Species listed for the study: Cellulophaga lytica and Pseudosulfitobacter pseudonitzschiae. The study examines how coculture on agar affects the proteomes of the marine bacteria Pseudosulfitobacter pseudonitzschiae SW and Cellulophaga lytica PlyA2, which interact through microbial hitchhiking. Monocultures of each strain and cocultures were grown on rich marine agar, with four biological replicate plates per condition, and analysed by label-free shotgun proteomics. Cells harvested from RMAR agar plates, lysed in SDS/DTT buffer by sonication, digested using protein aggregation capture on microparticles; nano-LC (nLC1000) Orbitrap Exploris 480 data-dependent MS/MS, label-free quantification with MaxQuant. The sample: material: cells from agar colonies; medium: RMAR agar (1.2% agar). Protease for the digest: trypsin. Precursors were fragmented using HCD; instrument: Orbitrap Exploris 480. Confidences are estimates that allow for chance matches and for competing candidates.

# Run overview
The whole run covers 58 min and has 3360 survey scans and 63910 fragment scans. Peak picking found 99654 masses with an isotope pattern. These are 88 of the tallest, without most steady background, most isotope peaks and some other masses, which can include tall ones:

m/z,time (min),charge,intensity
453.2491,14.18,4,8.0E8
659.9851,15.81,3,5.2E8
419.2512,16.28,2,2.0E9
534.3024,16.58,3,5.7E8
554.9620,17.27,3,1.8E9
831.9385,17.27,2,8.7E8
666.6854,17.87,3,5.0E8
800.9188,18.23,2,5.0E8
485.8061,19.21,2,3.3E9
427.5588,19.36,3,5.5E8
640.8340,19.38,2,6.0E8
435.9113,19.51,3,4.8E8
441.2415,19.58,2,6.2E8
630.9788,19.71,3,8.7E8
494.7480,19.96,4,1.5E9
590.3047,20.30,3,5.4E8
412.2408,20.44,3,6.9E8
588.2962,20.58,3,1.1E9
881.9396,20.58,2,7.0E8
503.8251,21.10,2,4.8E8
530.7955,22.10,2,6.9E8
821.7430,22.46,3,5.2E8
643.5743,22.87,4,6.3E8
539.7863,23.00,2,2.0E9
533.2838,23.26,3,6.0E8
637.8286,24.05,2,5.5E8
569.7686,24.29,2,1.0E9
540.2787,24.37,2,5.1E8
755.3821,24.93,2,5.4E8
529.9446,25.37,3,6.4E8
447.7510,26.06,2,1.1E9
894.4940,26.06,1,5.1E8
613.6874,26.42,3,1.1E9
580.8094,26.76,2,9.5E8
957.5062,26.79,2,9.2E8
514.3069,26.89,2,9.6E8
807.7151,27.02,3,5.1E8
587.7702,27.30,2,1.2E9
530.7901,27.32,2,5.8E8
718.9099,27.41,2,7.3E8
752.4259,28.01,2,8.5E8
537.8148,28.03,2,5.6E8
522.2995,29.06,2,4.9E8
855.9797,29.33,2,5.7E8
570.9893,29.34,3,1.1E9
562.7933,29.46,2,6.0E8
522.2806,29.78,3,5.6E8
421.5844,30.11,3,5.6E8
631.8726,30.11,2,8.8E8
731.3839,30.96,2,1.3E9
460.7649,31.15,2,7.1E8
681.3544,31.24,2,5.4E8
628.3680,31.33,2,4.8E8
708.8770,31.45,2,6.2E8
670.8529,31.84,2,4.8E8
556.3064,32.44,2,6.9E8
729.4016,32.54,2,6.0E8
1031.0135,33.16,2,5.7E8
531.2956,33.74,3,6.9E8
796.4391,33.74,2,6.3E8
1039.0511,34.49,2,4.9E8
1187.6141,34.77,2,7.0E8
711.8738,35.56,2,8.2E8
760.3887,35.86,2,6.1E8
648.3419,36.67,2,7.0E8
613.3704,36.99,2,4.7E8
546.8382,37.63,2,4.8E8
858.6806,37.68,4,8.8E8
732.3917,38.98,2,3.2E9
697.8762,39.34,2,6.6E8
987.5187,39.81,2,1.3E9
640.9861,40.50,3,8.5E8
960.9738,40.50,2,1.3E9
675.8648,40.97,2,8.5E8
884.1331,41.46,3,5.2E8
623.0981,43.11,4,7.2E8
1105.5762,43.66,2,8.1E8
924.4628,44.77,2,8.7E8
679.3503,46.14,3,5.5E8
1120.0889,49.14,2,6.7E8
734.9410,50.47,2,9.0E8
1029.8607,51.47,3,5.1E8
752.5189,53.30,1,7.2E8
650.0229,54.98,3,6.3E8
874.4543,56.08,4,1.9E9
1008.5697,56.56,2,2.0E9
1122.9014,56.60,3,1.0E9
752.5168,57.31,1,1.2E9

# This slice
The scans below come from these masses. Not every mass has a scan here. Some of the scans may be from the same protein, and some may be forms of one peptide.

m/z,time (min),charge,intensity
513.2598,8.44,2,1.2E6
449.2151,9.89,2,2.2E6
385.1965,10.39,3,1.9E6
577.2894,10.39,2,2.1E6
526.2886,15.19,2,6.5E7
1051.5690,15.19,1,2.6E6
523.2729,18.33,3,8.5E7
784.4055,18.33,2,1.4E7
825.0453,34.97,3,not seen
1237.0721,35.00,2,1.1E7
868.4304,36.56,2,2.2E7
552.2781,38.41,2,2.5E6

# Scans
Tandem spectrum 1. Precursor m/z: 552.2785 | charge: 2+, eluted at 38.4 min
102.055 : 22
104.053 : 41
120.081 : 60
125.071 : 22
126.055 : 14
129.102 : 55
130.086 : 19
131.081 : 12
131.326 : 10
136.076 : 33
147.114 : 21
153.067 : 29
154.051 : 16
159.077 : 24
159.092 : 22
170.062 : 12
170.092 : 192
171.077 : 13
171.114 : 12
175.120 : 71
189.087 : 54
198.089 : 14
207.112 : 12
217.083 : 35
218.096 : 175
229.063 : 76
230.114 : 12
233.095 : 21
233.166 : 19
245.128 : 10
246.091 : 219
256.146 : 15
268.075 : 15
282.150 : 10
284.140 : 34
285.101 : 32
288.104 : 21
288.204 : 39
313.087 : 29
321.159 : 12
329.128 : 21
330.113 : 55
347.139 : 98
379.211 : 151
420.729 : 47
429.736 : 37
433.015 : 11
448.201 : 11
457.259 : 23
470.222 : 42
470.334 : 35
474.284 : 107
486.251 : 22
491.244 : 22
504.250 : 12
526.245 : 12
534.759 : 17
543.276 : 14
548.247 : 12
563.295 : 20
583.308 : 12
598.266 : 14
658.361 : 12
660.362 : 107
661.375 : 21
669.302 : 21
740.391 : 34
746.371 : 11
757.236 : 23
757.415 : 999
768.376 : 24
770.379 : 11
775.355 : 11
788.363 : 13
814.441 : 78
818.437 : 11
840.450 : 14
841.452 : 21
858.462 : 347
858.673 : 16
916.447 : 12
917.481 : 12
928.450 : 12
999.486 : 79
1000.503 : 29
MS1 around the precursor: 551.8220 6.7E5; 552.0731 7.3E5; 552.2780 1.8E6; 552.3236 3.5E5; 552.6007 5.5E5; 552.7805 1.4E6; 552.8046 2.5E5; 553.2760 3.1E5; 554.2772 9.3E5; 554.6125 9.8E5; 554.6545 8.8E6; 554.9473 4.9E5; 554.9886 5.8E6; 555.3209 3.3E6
Assignment: NMTPWWIR, probability 0.99
Marked peaks: 104.053 is imm M, 159.092 is imm W, 175.120 is y1, 218.096 is a2, 229.063 is b2-NH3, 233.095 is int. MT, 246.091 is b2, 256.146 is int. PW-CO, 284.140 is int. PW, 288.204 is y2, 329.128 is b3-H2O, 330.113 is b3-NH3, 347.139 is b3, 379.211 is y5^2+, 420.729 is y6-H2O^2+, 429.736 is y6^2+, 457.259 is y3-NH3, 470.222 is int. PWW, 474.284 is y3, 486.251 is y7-H2O^2+, 543.276 is precursor-H2O^2+, 583.308 is int. PWWI, 660.362 is y4, 740.391 is y5-NH3, 757.415 is y5, 840.450 is y6-H2O, 858.462 is y6

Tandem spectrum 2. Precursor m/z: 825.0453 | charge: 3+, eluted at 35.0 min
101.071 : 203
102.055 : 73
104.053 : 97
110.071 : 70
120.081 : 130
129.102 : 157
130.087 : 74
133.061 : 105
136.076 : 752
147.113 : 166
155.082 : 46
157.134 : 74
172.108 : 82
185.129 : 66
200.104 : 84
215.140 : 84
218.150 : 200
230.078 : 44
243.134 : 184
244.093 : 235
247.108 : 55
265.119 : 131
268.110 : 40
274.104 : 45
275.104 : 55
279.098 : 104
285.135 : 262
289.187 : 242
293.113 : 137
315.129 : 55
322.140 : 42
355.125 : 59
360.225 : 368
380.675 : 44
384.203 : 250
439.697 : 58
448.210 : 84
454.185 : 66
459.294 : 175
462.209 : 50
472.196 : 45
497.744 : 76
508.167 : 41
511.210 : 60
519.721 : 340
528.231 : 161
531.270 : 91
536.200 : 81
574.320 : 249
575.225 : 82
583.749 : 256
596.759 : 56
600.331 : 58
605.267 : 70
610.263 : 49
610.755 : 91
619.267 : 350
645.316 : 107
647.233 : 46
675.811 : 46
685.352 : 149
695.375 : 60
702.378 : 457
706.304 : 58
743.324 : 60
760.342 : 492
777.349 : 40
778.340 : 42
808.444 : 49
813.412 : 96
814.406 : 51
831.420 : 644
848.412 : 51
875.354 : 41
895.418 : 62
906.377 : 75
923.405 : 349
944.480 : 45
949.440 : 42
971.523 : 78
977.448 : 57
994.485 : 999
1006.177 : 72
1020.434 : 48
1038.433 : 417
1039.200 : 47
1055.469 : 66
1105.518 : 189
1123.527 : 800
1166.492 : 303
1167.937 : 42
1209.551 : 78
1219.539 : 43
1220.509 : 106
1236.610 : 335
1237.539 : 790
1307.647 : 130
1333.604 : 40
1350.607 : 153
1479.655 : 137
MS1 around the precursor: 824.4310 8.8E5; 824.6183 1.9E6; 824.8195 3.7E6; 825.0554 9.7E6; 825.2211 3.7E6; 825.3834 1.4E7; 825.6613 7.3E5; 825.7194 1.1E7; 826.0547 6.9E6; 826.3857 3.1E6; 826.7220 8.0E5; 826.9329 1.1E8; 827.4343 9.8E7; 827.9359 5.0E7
Assignment: FHVFNDYDQALEYEQDVAAAK, probability 0.90
Marked peaks: 101.071 is imm Q, 102.055 is imm E, 110.071 is imm H, 120.081 is imm F, 129.102 is y1-H2O, 130.087 is y1-NH3, 136.076 is imm Y, 147.113 is y1, 157.134 is int. AL-CO, 172.108 is int. QA-CO, 185.129 is int. AL, 200.104 is int. QA, 215.140 is int. LE-CO, 218.150 is y2, 230.078 is int. ND, 243.134 is int. LE, 244.093 is int. DQ, 265.119 is int. EY-CO, 275.104 is int. EY-H2O, 279.098 is int. DY, 285.135 is b2, 289.187 is y3, 293.113 is int. EY, 315.129 is int. DQA, 360.225 is y4, 380.675 is b6^2+, 384.203 is b3, 459.294 is y5, 462.209 is b7^2+, 497.744 is y9^2+, 508.167 is int. NDYD, 511.210 is b8-NH3^2+, 519.721 is b8^2+, 531.270 is b4, 536.200 is int. YEQD, 574.320 is y6, 583.749 is b9^2+, 610.263 is b10-H2O^2+, 610.755 is b10-NH3^2+, 619.267 is b10^2+, 645.316 is b5, 675.811 is b11^2+, 685.352 is y7-NH3, 702.378 is y7, 760.342 is b6, 813.412 is y8-H2O, 831.420 is y8, 906.377 is b7-NH3, 923.405 is b7, 994.485 is y9, 1038.433 is b8, 1105.518 is y10-H2O, 1123.527 is y10, 1166.492 is b9, 1220.509 is b10-NH3, 1236.610 is y11, 1237.539 is b10, 1307.647 is y12, 1350.607 is b11, 1479.655 is b12

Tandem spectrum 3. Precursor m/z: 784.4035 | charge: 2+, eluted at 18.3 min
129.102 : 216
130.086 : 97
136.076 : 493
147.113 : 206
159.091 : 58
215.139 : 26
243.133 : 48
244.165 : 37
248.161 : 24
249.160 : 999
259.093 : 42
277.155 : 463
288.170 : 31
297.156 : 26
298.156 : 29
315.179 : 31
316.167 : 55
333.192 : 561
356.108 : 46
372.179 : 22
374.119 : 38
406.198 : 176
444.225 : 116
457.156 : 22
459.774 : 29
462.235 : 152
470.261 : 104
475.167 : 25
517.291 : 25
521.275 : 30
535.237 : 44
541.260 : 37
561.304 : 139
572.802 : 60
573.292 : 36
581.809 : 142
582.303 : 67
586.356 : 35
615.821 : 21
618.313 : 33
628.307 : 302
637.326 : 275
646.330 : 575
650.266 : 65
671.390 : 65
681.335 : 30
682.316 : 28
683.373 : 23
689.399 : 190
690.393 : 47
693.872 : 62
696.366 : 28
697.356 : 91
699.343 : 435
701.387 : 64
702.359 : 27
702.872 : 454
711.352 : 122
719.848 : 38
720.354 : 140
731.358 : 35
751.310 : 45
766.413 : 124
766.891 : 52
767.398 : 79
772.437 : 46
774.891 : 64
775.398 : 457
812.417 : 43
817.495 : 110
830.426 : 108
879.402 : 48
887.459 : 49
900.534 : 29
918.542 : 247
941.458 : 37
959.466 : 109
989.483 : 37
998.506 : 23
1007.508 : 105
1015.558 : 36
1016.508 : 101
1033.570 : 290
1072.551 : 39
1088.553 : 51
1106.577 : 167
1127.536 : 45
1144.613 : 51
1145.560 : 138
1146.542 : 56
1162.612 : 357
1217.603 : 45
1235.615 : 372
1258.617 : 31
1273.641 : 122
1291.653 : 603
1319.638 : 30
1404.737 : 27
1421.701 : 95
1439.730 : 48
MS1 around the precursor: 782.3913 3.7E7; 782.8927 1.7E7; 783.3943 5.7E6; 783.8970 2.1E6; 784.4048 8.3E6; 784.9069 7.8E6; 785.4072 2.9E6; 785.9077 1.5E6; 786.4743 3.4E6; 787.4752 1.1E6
Assignment: YLEEDTKKVEWK, probability 0.99
Marked peaks: 129.102 is y1-H2O, 130.086 is y1-NH3, 136.076 is imm Y, 147.113 is y1, 159.091 is imm W, 215.139 is int. LE-CO, 243.133 is int. LE, 249.160 is a2, 259.093 is int. EE, 277.155 is b2, 315.179 is y2-H2O, 316.167 is y2-NH3, 333.192 is y2, 356.108 is int. EED-H2O, 372.179 is int. LEE, 374.119 is int. EED, 406.198 is b3, 444.225 is y3-H2O, 459.774 is y7^2+, 462.235 is y3, 475.167 is int. EEDT, 517.291 is y8^2+, 535.237 is b4, 561.304 is y4, 572.802 is y9-H2O^2+, 573.292 is y9-NH3^2+, 581.809 is y9^2+, 618.313 is b10^2+, 637.326 is y10-H2O^2+, 646.330 is y10^2+, 650.266 is b5, 671.390 is y5-H2O, 689.399 is y5, 693.872 is y11-H2O^2+, 702.872 is y11^2+, 711.352 is b11^2+, 751.310 is b6, 775.398 is precursor-H2O^2+, 817.495 is y6, 879.402 is b7, 900.534 is y7-H2O, 918.542 is y7, 1007.508 is b8, 1015.558 is y8-H2O, 1033.570 is y8, 1088.553 is b9-H2O, 1106.577 is b9, 1162.612 is y9, 1217.603 is b10-H2O, 1235.615 is b10, 1273.641 is y10-H2O, 1291.653 is y10, 1404.737 is y11, 1421.701 is b11

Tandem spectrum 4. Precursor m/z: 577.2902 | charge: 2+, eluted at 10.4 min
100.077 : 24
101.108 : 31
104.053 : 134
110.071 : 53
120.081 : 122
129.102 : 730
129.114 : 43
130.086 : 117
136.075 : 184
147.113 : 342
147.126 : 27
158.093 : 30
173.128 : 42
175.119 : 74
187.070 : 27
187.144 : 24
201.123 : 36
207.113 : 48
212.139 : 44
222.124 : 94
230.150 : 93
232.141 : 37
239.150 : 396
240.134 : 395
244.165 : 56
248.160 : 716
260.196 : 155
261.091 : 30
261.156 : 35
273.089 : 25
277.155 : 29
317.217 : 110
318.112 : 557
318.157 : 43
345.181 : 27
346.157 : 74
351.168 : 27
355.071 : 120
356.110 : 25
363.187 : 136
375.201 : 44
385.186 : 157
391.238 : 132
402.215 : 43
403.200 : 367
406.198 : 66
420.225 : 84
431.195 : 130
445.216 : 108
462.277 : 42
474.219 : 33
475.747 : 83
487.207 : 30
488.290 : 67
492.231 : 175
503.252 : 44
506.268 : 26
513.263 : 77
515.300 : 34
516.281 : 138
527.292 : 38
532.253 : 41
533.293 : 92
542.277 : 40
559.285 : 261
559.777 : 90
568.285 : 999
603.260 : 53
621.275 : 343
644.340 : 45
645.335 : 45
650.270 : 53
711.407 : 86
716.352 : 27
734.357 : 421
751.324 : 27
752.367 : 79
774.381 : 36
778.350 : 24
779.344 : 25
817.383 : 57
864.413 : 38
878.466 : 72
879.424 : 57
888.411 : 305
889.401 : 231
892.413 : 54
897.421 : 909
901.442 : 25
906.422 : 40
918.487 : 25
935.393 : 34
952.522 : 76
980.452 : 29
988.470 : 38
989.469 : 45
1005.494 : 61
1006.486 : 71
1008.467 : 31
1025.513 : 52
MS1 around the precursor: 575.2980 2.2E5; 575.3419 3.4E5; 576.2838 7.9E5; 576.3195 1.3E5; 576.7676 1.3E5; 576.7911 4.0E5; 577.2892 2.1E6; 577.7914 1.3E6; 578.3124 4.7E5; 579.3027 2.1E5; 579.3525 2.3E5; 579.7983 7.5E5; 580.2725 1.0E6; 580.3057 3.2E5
Assignment: QKYLEEDTK, probability 0.99
Marked peaks: 101.108 is imm K, 129.102 is y1-H2O, 130.086 is y1-NH3, 136.075 is imm Y, 147.113 is y1, 230.150 is y2-H2O, 239.150 is b2-H2O, 240.134 is b2-NH3, 248.160 is y2, 277.155 is int. YL, 345.181 is y3-H2O, 346.157 is y3-NH3, 363.187 is y3, 402.215 is b3-H2O, 403.200 is b3-NH3, 406.198 is int. YLE, 420.225 is b3, 474.219 is y4-H2O, 487.207 is int. LEED, 492.231 is y4, 513.263 is y8^2+, 515.300 is b4-H2O, 516.281 is b4-NH3, 568.285 is precursor-H2O^2+, 603.260 is y5-H2O, 621.275 is y5, 644.340 is b5-H2O, 716.352 is y6-H2O, 734.357 is y6, 888.411 is b7-H2O, 889.401 is b7-NH3, 897.421 is y7, 906.422 is b7, 1025.513 is y8

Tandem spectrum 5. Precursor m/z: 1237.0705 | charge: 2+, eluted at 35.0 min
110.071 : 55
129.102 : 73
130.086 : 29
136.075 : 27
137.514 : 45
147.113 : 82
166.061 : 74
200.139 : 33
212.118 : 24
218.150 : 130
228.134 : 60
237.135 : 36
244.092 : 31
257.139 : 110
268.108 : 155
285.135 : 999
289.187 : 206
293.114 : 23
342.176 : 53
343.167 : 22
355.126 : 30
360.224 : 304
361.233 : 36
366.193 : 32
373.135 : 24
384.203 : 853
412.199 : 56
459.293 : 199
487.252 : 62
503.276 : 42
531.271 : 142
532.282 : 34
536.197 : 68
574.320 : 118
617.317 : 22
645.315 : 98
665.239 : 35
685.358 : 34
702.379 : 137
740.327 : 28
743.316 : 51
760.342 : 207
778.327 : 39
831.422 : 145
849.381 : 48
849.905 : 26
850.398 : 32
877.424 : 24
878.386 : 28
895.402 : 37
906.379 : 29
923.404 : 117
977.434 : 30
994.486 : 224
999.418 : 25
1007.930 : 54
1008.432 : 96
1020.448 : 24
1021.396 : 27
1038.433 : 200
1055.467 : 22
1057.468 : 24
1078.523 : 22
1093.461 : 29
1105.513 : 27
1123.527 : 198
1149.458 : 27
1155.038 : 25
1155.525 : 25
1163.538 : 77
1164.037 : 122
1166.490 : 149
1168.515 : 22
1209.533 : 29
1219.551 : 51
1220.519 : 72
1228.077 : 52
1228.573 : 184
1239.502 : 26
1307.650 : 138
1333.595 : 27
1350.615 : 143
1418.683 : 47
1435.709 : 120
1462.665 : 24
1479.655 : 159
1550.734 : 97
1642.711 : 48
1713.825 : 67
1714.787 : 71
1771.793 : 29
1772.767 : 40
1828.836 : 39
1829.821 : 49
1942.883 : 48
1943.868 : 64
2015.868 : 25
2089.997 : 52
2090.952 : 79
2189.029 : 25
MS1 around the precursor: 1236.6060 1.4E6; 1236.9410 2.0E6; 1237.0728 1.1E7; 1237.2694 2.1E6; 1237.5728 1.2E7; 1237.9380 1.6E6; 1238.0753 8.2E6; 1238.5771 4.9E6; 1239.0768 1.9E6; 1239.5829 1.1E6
The same neutral mass as scan 2, in a different charge state and at about the same time. Recurring here: scan 2's y4, y5, y6, y7, y8, y9, y10 and y12.
Assignment: FHVFNDYDQALEYEQDVAAAK, probability 0.99
Marked peaks: 110.071 is imm H, 129.102 is y1-H2O, 130.086 is y1-NH3, 136.075 is imm Y, 147.113 is y1, 200.139 is y2-H2O, 218.150 is y2, 237.135 is int. HV, 244.092 is int. DQ, 257.139 is a2, 285.135 is b2, 289.187 is y3, 293.114 is int. EY, 355.126 is int. EQD-H2O, 360.224 is y4, 366.193 is b3-H2O, 373.135 is int. EQD, 384.203 is b3, 459.293 is y5, 503.276 is a4, 531.271 is b4, 536.197 is int. YEQD, 574.320 is y6, 617.317 is a5, 645.315 is b5, 685.358 is y7-NH3, 702.379 is y7, 740.327 is b12^2+, 743.316 is b6-NH3, 760.342 is b6, 831.422 is y8, 906.379 is b7-NH3, 923.404 is b7, 994.486 is y9, 999.418 is b16-NH3^2+, 1007.930 is b16^2+, 1008.432 is b16^2+ M+1, 1038.433 is b8, 1057.468 is b17^2+, 1105.513 is y10-H2O, 1123.527 is y10, 1149.458 is b9-NH3, 1163.538 is y20^2+, 1164.037 is y20^2+ M+1, 1166.490 is b9, 1307.650 is y12, 1333.595 is b11-NH3, 1350.615 is b11, 1418.683 is y13-NH3, 1435.709 is y13, 1479.655 is b12, 1550.734 is y14, 1642.711 is b13, 1828.836 is y16, 1942.883 is y17

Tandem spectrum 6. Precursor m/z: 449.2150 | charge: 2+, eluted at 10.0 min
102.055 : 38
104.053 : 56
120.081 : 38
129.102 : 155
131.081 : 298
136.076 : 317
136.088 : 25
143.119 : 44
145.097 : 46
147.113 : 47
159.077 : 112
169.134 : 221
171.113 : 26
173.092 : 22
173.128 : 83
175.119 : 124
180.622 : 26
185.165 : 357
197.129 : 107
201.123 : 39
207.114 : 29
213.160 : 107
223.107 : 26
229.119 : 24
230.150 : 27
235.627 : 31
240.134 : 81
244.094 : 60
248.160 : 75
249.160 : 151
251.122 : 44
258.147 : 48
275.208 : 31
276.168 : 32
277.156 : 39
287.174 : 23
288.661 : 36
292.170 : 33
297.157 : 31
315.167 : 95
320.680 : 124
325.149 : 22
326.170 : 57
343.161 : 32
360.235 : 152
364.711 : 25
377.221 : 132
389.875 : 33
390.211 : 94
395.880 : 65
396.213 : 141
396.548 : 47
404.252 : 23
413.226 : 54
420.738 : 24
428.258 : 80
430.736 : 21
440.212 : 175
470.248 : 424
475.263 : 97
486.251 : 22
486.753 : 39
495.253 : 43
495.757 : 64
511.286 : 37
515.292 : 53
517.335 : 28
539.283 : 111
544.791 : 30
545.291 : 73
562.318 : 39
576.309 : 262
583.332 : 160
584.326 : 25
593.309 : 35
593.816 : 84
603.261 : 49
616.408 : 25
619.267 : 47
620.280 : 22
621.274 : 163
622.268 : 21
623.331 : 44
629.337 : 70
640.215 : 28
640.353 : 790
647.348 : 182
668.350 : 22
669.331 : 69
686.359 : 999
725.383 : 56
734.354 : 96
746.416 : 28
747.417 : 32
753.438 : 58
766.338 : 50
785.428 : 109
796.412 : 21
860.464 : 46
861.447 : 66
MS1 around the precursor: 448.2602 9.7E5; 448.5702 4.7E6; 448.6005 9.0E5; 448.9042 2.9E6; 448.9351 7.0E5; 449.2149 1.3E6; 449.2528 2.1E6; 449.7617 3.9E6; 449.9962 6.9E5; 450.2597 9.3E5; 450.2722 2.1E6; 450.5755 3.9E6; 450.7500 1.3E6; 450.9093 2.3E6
Relative to scan 4, the neutral mass is about 256.15 Da lighter. Shared peaks include scan 4's y1, y2, y5 and y6.
Assignment: YLEEDTK, probability 0.90
Marked peaks: 102.055 is imm E, 129.102 is y1-H2O, 136.076 is imm Y, 147.113 is y1, 230.150 is y2-H2O, 248.160 is y2, 249.160 is a2, 277.156 is b2, 440.212 is precursor-H2O^2+, 603.261 is y5-H2O, 621.274 is y5, 734.354 is y6
Likely interfering peptide: GSIGIGHTR/2 at m/z 449.25, with 175.119 is y1, 258.147 is b3, 276.168 is y2, 315.167 is b4, 413.226 is y3, 470.248 is y4, 583.332 is y5, 640.353 is y6, 753.438 is y7

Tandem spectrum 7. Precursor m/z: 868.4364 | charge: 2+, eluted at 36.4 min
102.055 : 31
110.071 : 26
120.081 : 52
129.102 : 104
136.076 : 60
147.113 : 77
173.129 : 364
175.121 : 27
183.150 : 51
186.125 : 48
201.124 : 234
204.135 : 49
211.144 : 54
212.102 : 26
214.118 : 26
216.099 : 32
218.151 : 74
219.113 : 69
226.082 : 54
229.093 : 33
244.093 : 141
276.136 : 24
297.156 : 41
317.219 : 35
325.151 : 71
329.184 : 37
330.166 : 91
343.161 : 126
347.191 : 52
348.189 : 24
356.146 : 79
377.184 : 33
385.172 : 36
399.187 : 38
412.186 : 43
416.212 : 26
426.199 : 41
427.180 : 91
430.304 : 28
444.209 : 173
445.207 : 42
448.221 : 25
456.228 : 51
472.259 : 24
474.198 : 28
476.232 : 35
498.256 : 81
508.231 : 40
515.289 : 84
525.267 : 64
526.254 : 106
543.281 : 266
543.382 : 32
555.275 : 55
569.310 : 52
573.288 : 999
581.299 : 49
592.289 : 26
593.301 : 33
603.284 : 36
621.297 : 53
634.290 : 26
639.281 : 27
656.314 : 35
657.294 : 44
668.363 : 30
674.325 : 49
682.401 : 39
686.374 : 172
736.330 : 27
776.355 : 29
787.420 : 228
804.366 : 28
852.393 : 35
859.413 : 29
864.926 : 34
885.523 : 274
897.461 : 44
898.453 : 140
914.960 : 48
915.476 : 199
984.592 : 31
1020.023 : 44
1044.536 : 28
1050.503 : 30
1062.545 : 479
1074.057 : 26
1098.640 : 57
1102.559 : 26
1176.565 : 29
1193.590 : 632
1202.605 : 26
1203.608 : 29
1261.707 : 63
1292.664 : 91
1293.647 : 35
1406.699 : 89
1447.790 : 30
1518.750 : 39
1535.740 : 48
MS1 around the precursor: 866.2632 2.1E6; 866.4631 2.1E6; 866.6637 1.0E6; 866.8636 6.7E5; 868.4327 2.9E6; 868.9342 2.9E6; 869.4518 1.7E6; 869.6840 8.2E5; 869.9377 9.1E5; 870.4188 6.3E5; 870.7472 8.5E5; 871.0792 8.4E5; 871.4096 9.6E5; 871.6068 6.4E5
Assignment: SIENVMFQTLPEEAK, probability 0.99
Marked peaks: 102.055 is imm E, 120.081 is imm F, 129.102 is y1-H2O, 147.113 is y1, 173.129 is a2, 183.150 is int. LP-CO, 186.125 is int. NV-CO, 201.124 is b2, 211.144 is int. LP, 214.118 is int. NV, 216.099 is int. EN-CO, 218.151 is y2, 226.082 is int. EN-H2O, 244.093 is int. EN, 276.136 is int. FQ, 325.151 is int. ENV-H2O, 329.184 is y3-H2O, 330.166 is b3, 343.161 is int. ENV, 347.191 is y3, 356.146 is int. PEE, 377.184 is int. FQT, 416.212 is a4, 426.199 is b4-H2O, 427.180 is b4-NH3, 444.209 is b4, 476.232 is y4, 525.267 is b5-H2O, 526.254 is b5-NH3, 543.281 is b5, 555.275 is y5-H2O, 573.288 is y5, 656.314 is b6-H2O, 657.294 is b6-NH3, 668.363 is y6-H2O, 674.325 is b6, 686.374 is y6, 787.420 is y7, 804.366 is b7-NH3, 897.461 is y8-H2O, 898.453 is y8-NH3, 915.476 is y8, 1044.536 is y9-H2O, 1050.503 is b9, 1062.545 is y9, 1176.565 is y10-NH3, 1193.590 is y10, 1292.664 is y11, 1406.699 is y12, 1535.740 is y13

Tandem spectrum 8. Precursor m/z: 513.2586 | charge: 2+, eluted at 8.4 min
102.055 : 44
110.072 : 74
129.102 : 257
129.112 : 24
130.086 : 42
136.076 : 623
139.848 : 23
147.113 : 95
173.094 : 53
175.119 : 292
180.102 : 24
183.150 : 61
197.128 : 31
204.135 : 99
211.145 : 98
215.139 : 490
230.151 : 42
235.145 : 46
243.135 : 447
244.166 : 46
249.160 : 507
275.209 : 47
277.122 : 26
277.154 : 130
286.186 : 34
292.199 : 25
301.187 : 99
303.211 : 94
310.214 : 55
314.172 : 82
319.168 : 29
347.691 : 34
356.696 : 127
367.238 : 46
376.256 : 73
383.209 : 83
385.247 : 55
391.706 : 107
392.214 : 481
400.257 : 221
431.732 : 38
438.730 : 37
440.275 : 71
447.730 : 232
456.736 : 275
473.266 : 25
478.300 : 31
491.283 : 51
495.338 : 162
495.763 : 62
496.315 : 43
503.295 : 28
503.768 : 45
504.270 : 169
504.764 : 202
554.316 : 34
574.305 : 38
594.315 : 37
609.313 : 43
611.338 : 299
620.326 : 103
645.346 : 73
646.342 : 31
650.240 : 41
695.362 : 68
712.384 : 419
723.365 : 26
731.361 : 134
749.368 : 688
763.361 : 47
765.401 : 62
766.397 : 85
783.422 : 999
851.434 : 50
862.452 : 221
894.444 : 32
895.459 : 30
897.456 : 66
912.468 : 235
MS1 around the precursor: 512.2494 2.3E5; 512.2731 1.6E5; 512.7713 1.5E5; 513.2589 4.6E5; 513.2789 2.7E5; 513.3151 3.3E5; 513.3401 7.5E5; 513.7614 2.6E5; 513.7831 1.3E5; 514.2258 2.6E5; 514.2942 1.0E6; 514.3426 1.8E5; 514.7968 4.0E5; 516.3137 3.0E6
Relative to scan 6, this peptide measures about 128.09 Da heavier. The peaks in common include scan 6's b2 and y1. Moved by the same mass: scan 6's y2 to 376.256 (y3 here), y5 to 749.368 (y6 here), y6 to 862.452 (y7 here).
Assignment: YLEEDTKK, probability 0.90
Marked peaks: 102.055 is imm E, 129.102 is y1-H2O, 130.086 is y1-NH3, 136.076 is imm Y, 147.113 is y1, 249.160 is a2, 275.209 is y2, 277.154 is b2, 376.256 is y3, 431.732 is y7^2+, 491.283 is y4, 620.326 is y5, 731.361 is y6-H2O, 749.368 is y6, 862.452 is y7

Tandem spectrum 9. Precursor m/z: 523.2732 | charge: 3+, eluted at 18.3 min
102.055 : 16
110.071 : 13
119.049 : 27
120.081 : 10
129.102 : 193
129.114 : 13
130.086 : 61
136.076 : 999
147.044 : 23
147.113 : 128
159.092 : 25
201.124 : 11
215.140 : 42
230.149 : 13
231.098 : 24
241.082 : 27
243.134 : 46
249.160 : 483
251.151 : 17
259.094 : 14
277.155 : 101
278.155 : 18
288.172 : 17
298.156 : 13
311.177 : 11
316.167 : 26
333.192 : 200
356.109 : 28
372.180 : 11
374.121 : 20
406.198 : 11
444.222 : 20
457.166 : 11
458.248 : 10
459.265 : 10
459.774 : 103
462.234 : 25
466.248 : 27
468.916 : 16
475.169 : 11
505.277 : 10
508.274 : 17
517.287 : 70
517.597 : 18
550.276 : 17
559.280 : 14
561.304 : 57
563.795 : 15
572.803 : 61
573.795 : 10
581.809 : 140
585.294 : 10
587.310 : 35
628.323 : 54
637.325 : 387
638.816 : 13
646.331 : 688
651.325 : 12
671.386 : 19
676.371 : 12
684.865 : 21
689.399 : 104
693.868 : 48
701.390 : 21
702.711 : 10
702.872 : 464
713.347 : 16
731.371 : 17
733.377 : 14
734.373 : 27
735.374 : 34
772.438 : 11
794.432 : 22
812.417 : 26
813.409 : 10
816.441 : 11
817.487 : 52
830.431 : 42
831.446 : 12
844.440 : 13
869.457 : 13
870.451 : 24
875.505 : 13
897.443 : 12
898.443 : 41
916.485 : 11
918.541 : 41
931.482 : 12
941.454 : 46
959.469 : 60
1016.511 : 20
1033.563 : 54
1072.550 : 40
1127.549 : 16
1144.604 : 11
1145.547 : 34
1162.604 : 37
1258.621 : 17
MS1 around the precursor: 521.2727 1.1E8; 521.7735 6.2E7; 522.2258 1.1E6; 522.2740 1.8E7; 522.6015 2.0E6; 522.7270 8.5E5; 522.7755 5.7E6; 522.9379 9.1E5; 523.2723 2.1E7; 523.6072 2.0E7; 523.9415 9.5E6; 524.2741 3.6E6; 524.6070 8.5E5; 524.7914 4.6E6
Same neutral mass as scan 3, at another charge and at about the same time. Shared peaks include scan 3's y7, y7^2+, y8, y8^2+, y9, y9^2+, y10^2+ and y11^2+.
Assignment: YLEEDTKKVEWK, probability 0.99
Marked peaks: 102.055 is imm E, 129.102 is y1-H2O, 130.086 is y1-NH3, 136.076 is imm Y, 147.113 is y1, 159.092 is imm W, 215.140 is int. LE-CO, 230.149 is int. TK, 231.098 is int. EE-CO, 241.082 is int. EE-H2O, 243.134 is int. LE, 249.160 is a2, 259.094 is int. EE, 277.155 is b2, 316.167 is y2-NH3, 333.192 is y2, 356.109 is int. EED-H2O, 372.180 is int. LEE, 374.121 is int. EED, 406.198 is b3, 444.222 is y3-H2O, 459.774 is y7^2+, 462.234 is y3, 468.916 is y11^3+, 475.169 is int. EEDT, 517.287 is y8^2+, 517.597 is precursor-NH3^3+, 561.304 is y4, 572.803 is y9-H2O^2+, 581.809 is y9^2+, 637.325 is y10-H2O^2+, 646.331 is y10^2+, 671.386 is y5-H2O, 689.399 is y5, 693.868 is y11-H2O^2+, 702.872 is y11^2+, 817.487 is y6, 918.541 is y7, 1033.563 is y8, 1144.604 is y9-H2O, 1162.604 is y9

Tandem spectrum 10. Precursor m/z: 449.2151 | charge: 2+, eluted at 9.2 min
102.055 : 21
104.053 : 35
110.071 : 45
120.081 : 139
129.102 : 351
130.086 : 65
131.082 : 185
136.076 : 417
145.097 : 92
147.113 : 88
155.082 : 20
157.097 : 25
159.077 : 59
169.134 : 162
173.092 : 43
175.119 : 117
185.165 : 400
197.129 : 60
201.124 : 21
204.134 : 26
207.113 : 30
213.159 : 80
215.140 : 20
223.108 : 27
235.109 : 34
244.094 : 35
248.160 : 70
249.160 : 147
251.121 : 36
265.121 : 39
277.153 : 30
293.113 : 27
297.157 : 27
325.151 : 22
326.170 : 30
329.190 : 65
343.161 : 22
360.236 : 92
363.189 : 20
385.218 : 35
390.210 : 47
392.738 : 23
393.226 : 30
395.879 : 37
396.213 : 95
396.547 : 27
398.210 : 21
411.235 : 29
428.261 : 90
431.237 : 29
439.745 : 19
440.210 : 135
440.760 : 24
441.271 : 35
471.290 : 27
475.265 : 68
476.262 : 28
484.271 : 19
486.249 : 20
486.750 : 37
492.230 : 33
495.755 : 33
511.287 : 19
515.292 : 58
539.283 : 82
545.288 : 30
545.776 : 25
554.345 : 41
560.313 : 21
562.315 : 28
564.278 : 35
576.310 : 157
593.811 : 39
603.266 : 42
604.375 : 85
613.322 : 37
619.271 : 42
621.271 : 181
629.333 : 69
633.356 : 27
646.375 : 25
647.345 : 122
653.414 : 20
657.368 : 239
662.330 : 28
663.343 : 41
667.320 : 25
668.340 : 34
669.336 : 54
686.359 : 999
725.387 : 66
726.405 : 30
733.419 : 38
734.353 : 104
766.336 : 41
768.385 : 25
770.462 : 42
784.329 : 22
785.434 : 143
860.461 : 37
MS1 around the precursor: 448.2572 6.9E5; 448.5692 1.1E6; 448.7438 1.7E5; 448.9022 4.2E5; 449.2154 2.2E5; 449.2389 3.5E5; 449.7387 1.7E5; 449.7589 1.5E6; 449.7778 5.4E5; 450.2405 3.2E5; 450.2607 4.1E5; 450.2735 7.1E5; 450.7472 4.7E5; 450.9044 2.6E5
Same precursor as scan 6. Shared peaks include that scan's b2, y1, y2, y5 and y6.
Assignment: YLEEDTK, probability 0.99
Marked peaks: 102.055 is imm E, 129.102 is y1-H2O, 130.086 is y1-NH3, 136.076 is imm Y, 147.113 is y1, 248.160 is y2, 249.160 is a2, 277.153 is b2, 363.189 is y3, 440.210 is precursor-H2O^2+, 492.230 is y4, 603.266 is y5-H2O, 621.271 is y5, 734.353 is y6
Likely interfering peptide: SAPVENVATDGKR/3 at m/z 448.57, with 159.077 is b2, 175.119 is y1, 360.236 is y3, 475.265 is y4, 576.310 is y5, 647.345 is y6, 768.385 is b8, 860.461 is y8

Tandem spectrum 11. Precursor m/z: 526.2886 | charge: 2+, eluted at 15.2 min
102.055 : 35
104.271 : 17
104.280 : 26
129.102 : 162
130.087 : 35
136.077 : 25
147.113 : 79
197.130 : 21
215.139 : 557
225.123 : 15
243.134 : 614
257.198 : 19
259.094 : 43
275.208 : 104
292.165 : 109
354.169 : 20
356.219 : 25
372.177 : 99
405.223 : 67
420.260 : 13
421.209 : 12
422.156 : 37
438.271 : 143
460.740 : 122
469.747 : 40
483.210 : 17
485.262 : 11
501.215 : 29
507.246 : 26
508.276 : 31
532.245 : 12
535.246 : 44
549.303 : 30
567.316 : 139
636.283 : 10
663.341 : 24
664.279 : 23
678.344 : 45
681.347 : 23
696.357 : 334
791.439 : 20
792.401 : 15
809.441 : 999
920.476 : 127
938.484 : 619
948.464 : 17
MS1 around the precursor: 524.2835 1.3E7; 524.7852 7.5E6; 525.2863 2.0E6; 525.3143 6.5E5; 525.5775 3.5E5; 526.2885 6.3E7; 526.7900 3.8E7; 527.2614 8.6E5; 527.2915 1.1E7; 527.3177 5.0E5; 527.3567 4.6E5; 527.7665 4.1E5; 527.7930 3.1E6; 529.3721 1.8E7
Assignment: IEIEEYKK, probability 0.99
Marked peaks: 102.055 is imm E, 129.102 is y1-H2O, 130.087 is y1-NH3, 136.077 is imm Y, 147.113 is y1, 215.139 is a2, 225.123 is b2-H2O, 243.134 is b2, 257.198 is y2-H2O, 259.094 is int. EE, 275.208 is y2, 292.165 is int. YK, 354.169 is int. EIE-H2O, 356.219 is b3, 372.177 is int. EIE, 405.223 is y6^2+, 420.260 is y3-H2O, 421.209 is int. EYK, 422.156 is int. EEY, 438.271 is y3, 460.740 is y7-H2O^2+, 469.747 is y7^2+, 485.262 is b4, 549.303 is y4-H2O, 567.316 is y4, 678.344 is y5-H2O, 696.357 is y5, 809.441 is y6, 920.476 is y7-H2O, 938.484 is y7

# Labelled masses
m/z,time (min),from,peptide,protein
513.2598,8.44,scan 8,YLEEDTKK,Cytochrome c class I (F0RE99)
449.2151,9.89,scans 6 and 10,YLEEDTK,Cytochrome c class I (F0RE99)
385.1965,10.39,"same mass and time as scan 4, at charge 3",QKYLEEDTK,Cytochrome c class I (F0RE99)
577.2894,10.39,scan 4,QKYLEEDTK,Cytochrome c class I (F0RE99)
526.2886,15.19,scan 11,IEIEEYKK,Cytochrome c class I (F0RE99)
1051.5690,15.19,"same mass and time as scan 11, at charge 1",IEIEEYKK,Cytochrome c class I (F0RE99)
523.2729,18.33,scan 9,YLEEDTKKVEWK,Cytochrome c class I (F0RE99)
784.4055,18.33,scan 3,YLEEDTKKVEWK,Cytochrome c class I (F0RE99)
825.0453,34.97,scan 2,FHVFNDYDQALEYEQDVAAAK,Cytochrome c class I (F0RE99)
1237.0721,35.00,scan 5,FHVFNDYDQALEYEQDVAAAK,Cytochrome c class I (F0RE99)
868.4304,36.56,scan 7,SIENVMFQTLPEEAK,Cytochrome c class I (F0RE99)
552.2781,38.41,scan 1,NMTPWWIR,Cytochrome c class I (F0RE99)

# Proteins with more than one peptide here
- Scans 1, 2, 3, 4, 5, 6, 7, 8, 9, 10 and 11: 8 peptides of Cytochrome c class I (Celly_2052, F0RE99). These scans cover residues 3-10, 60-88 and 147-175 of its 295 residues.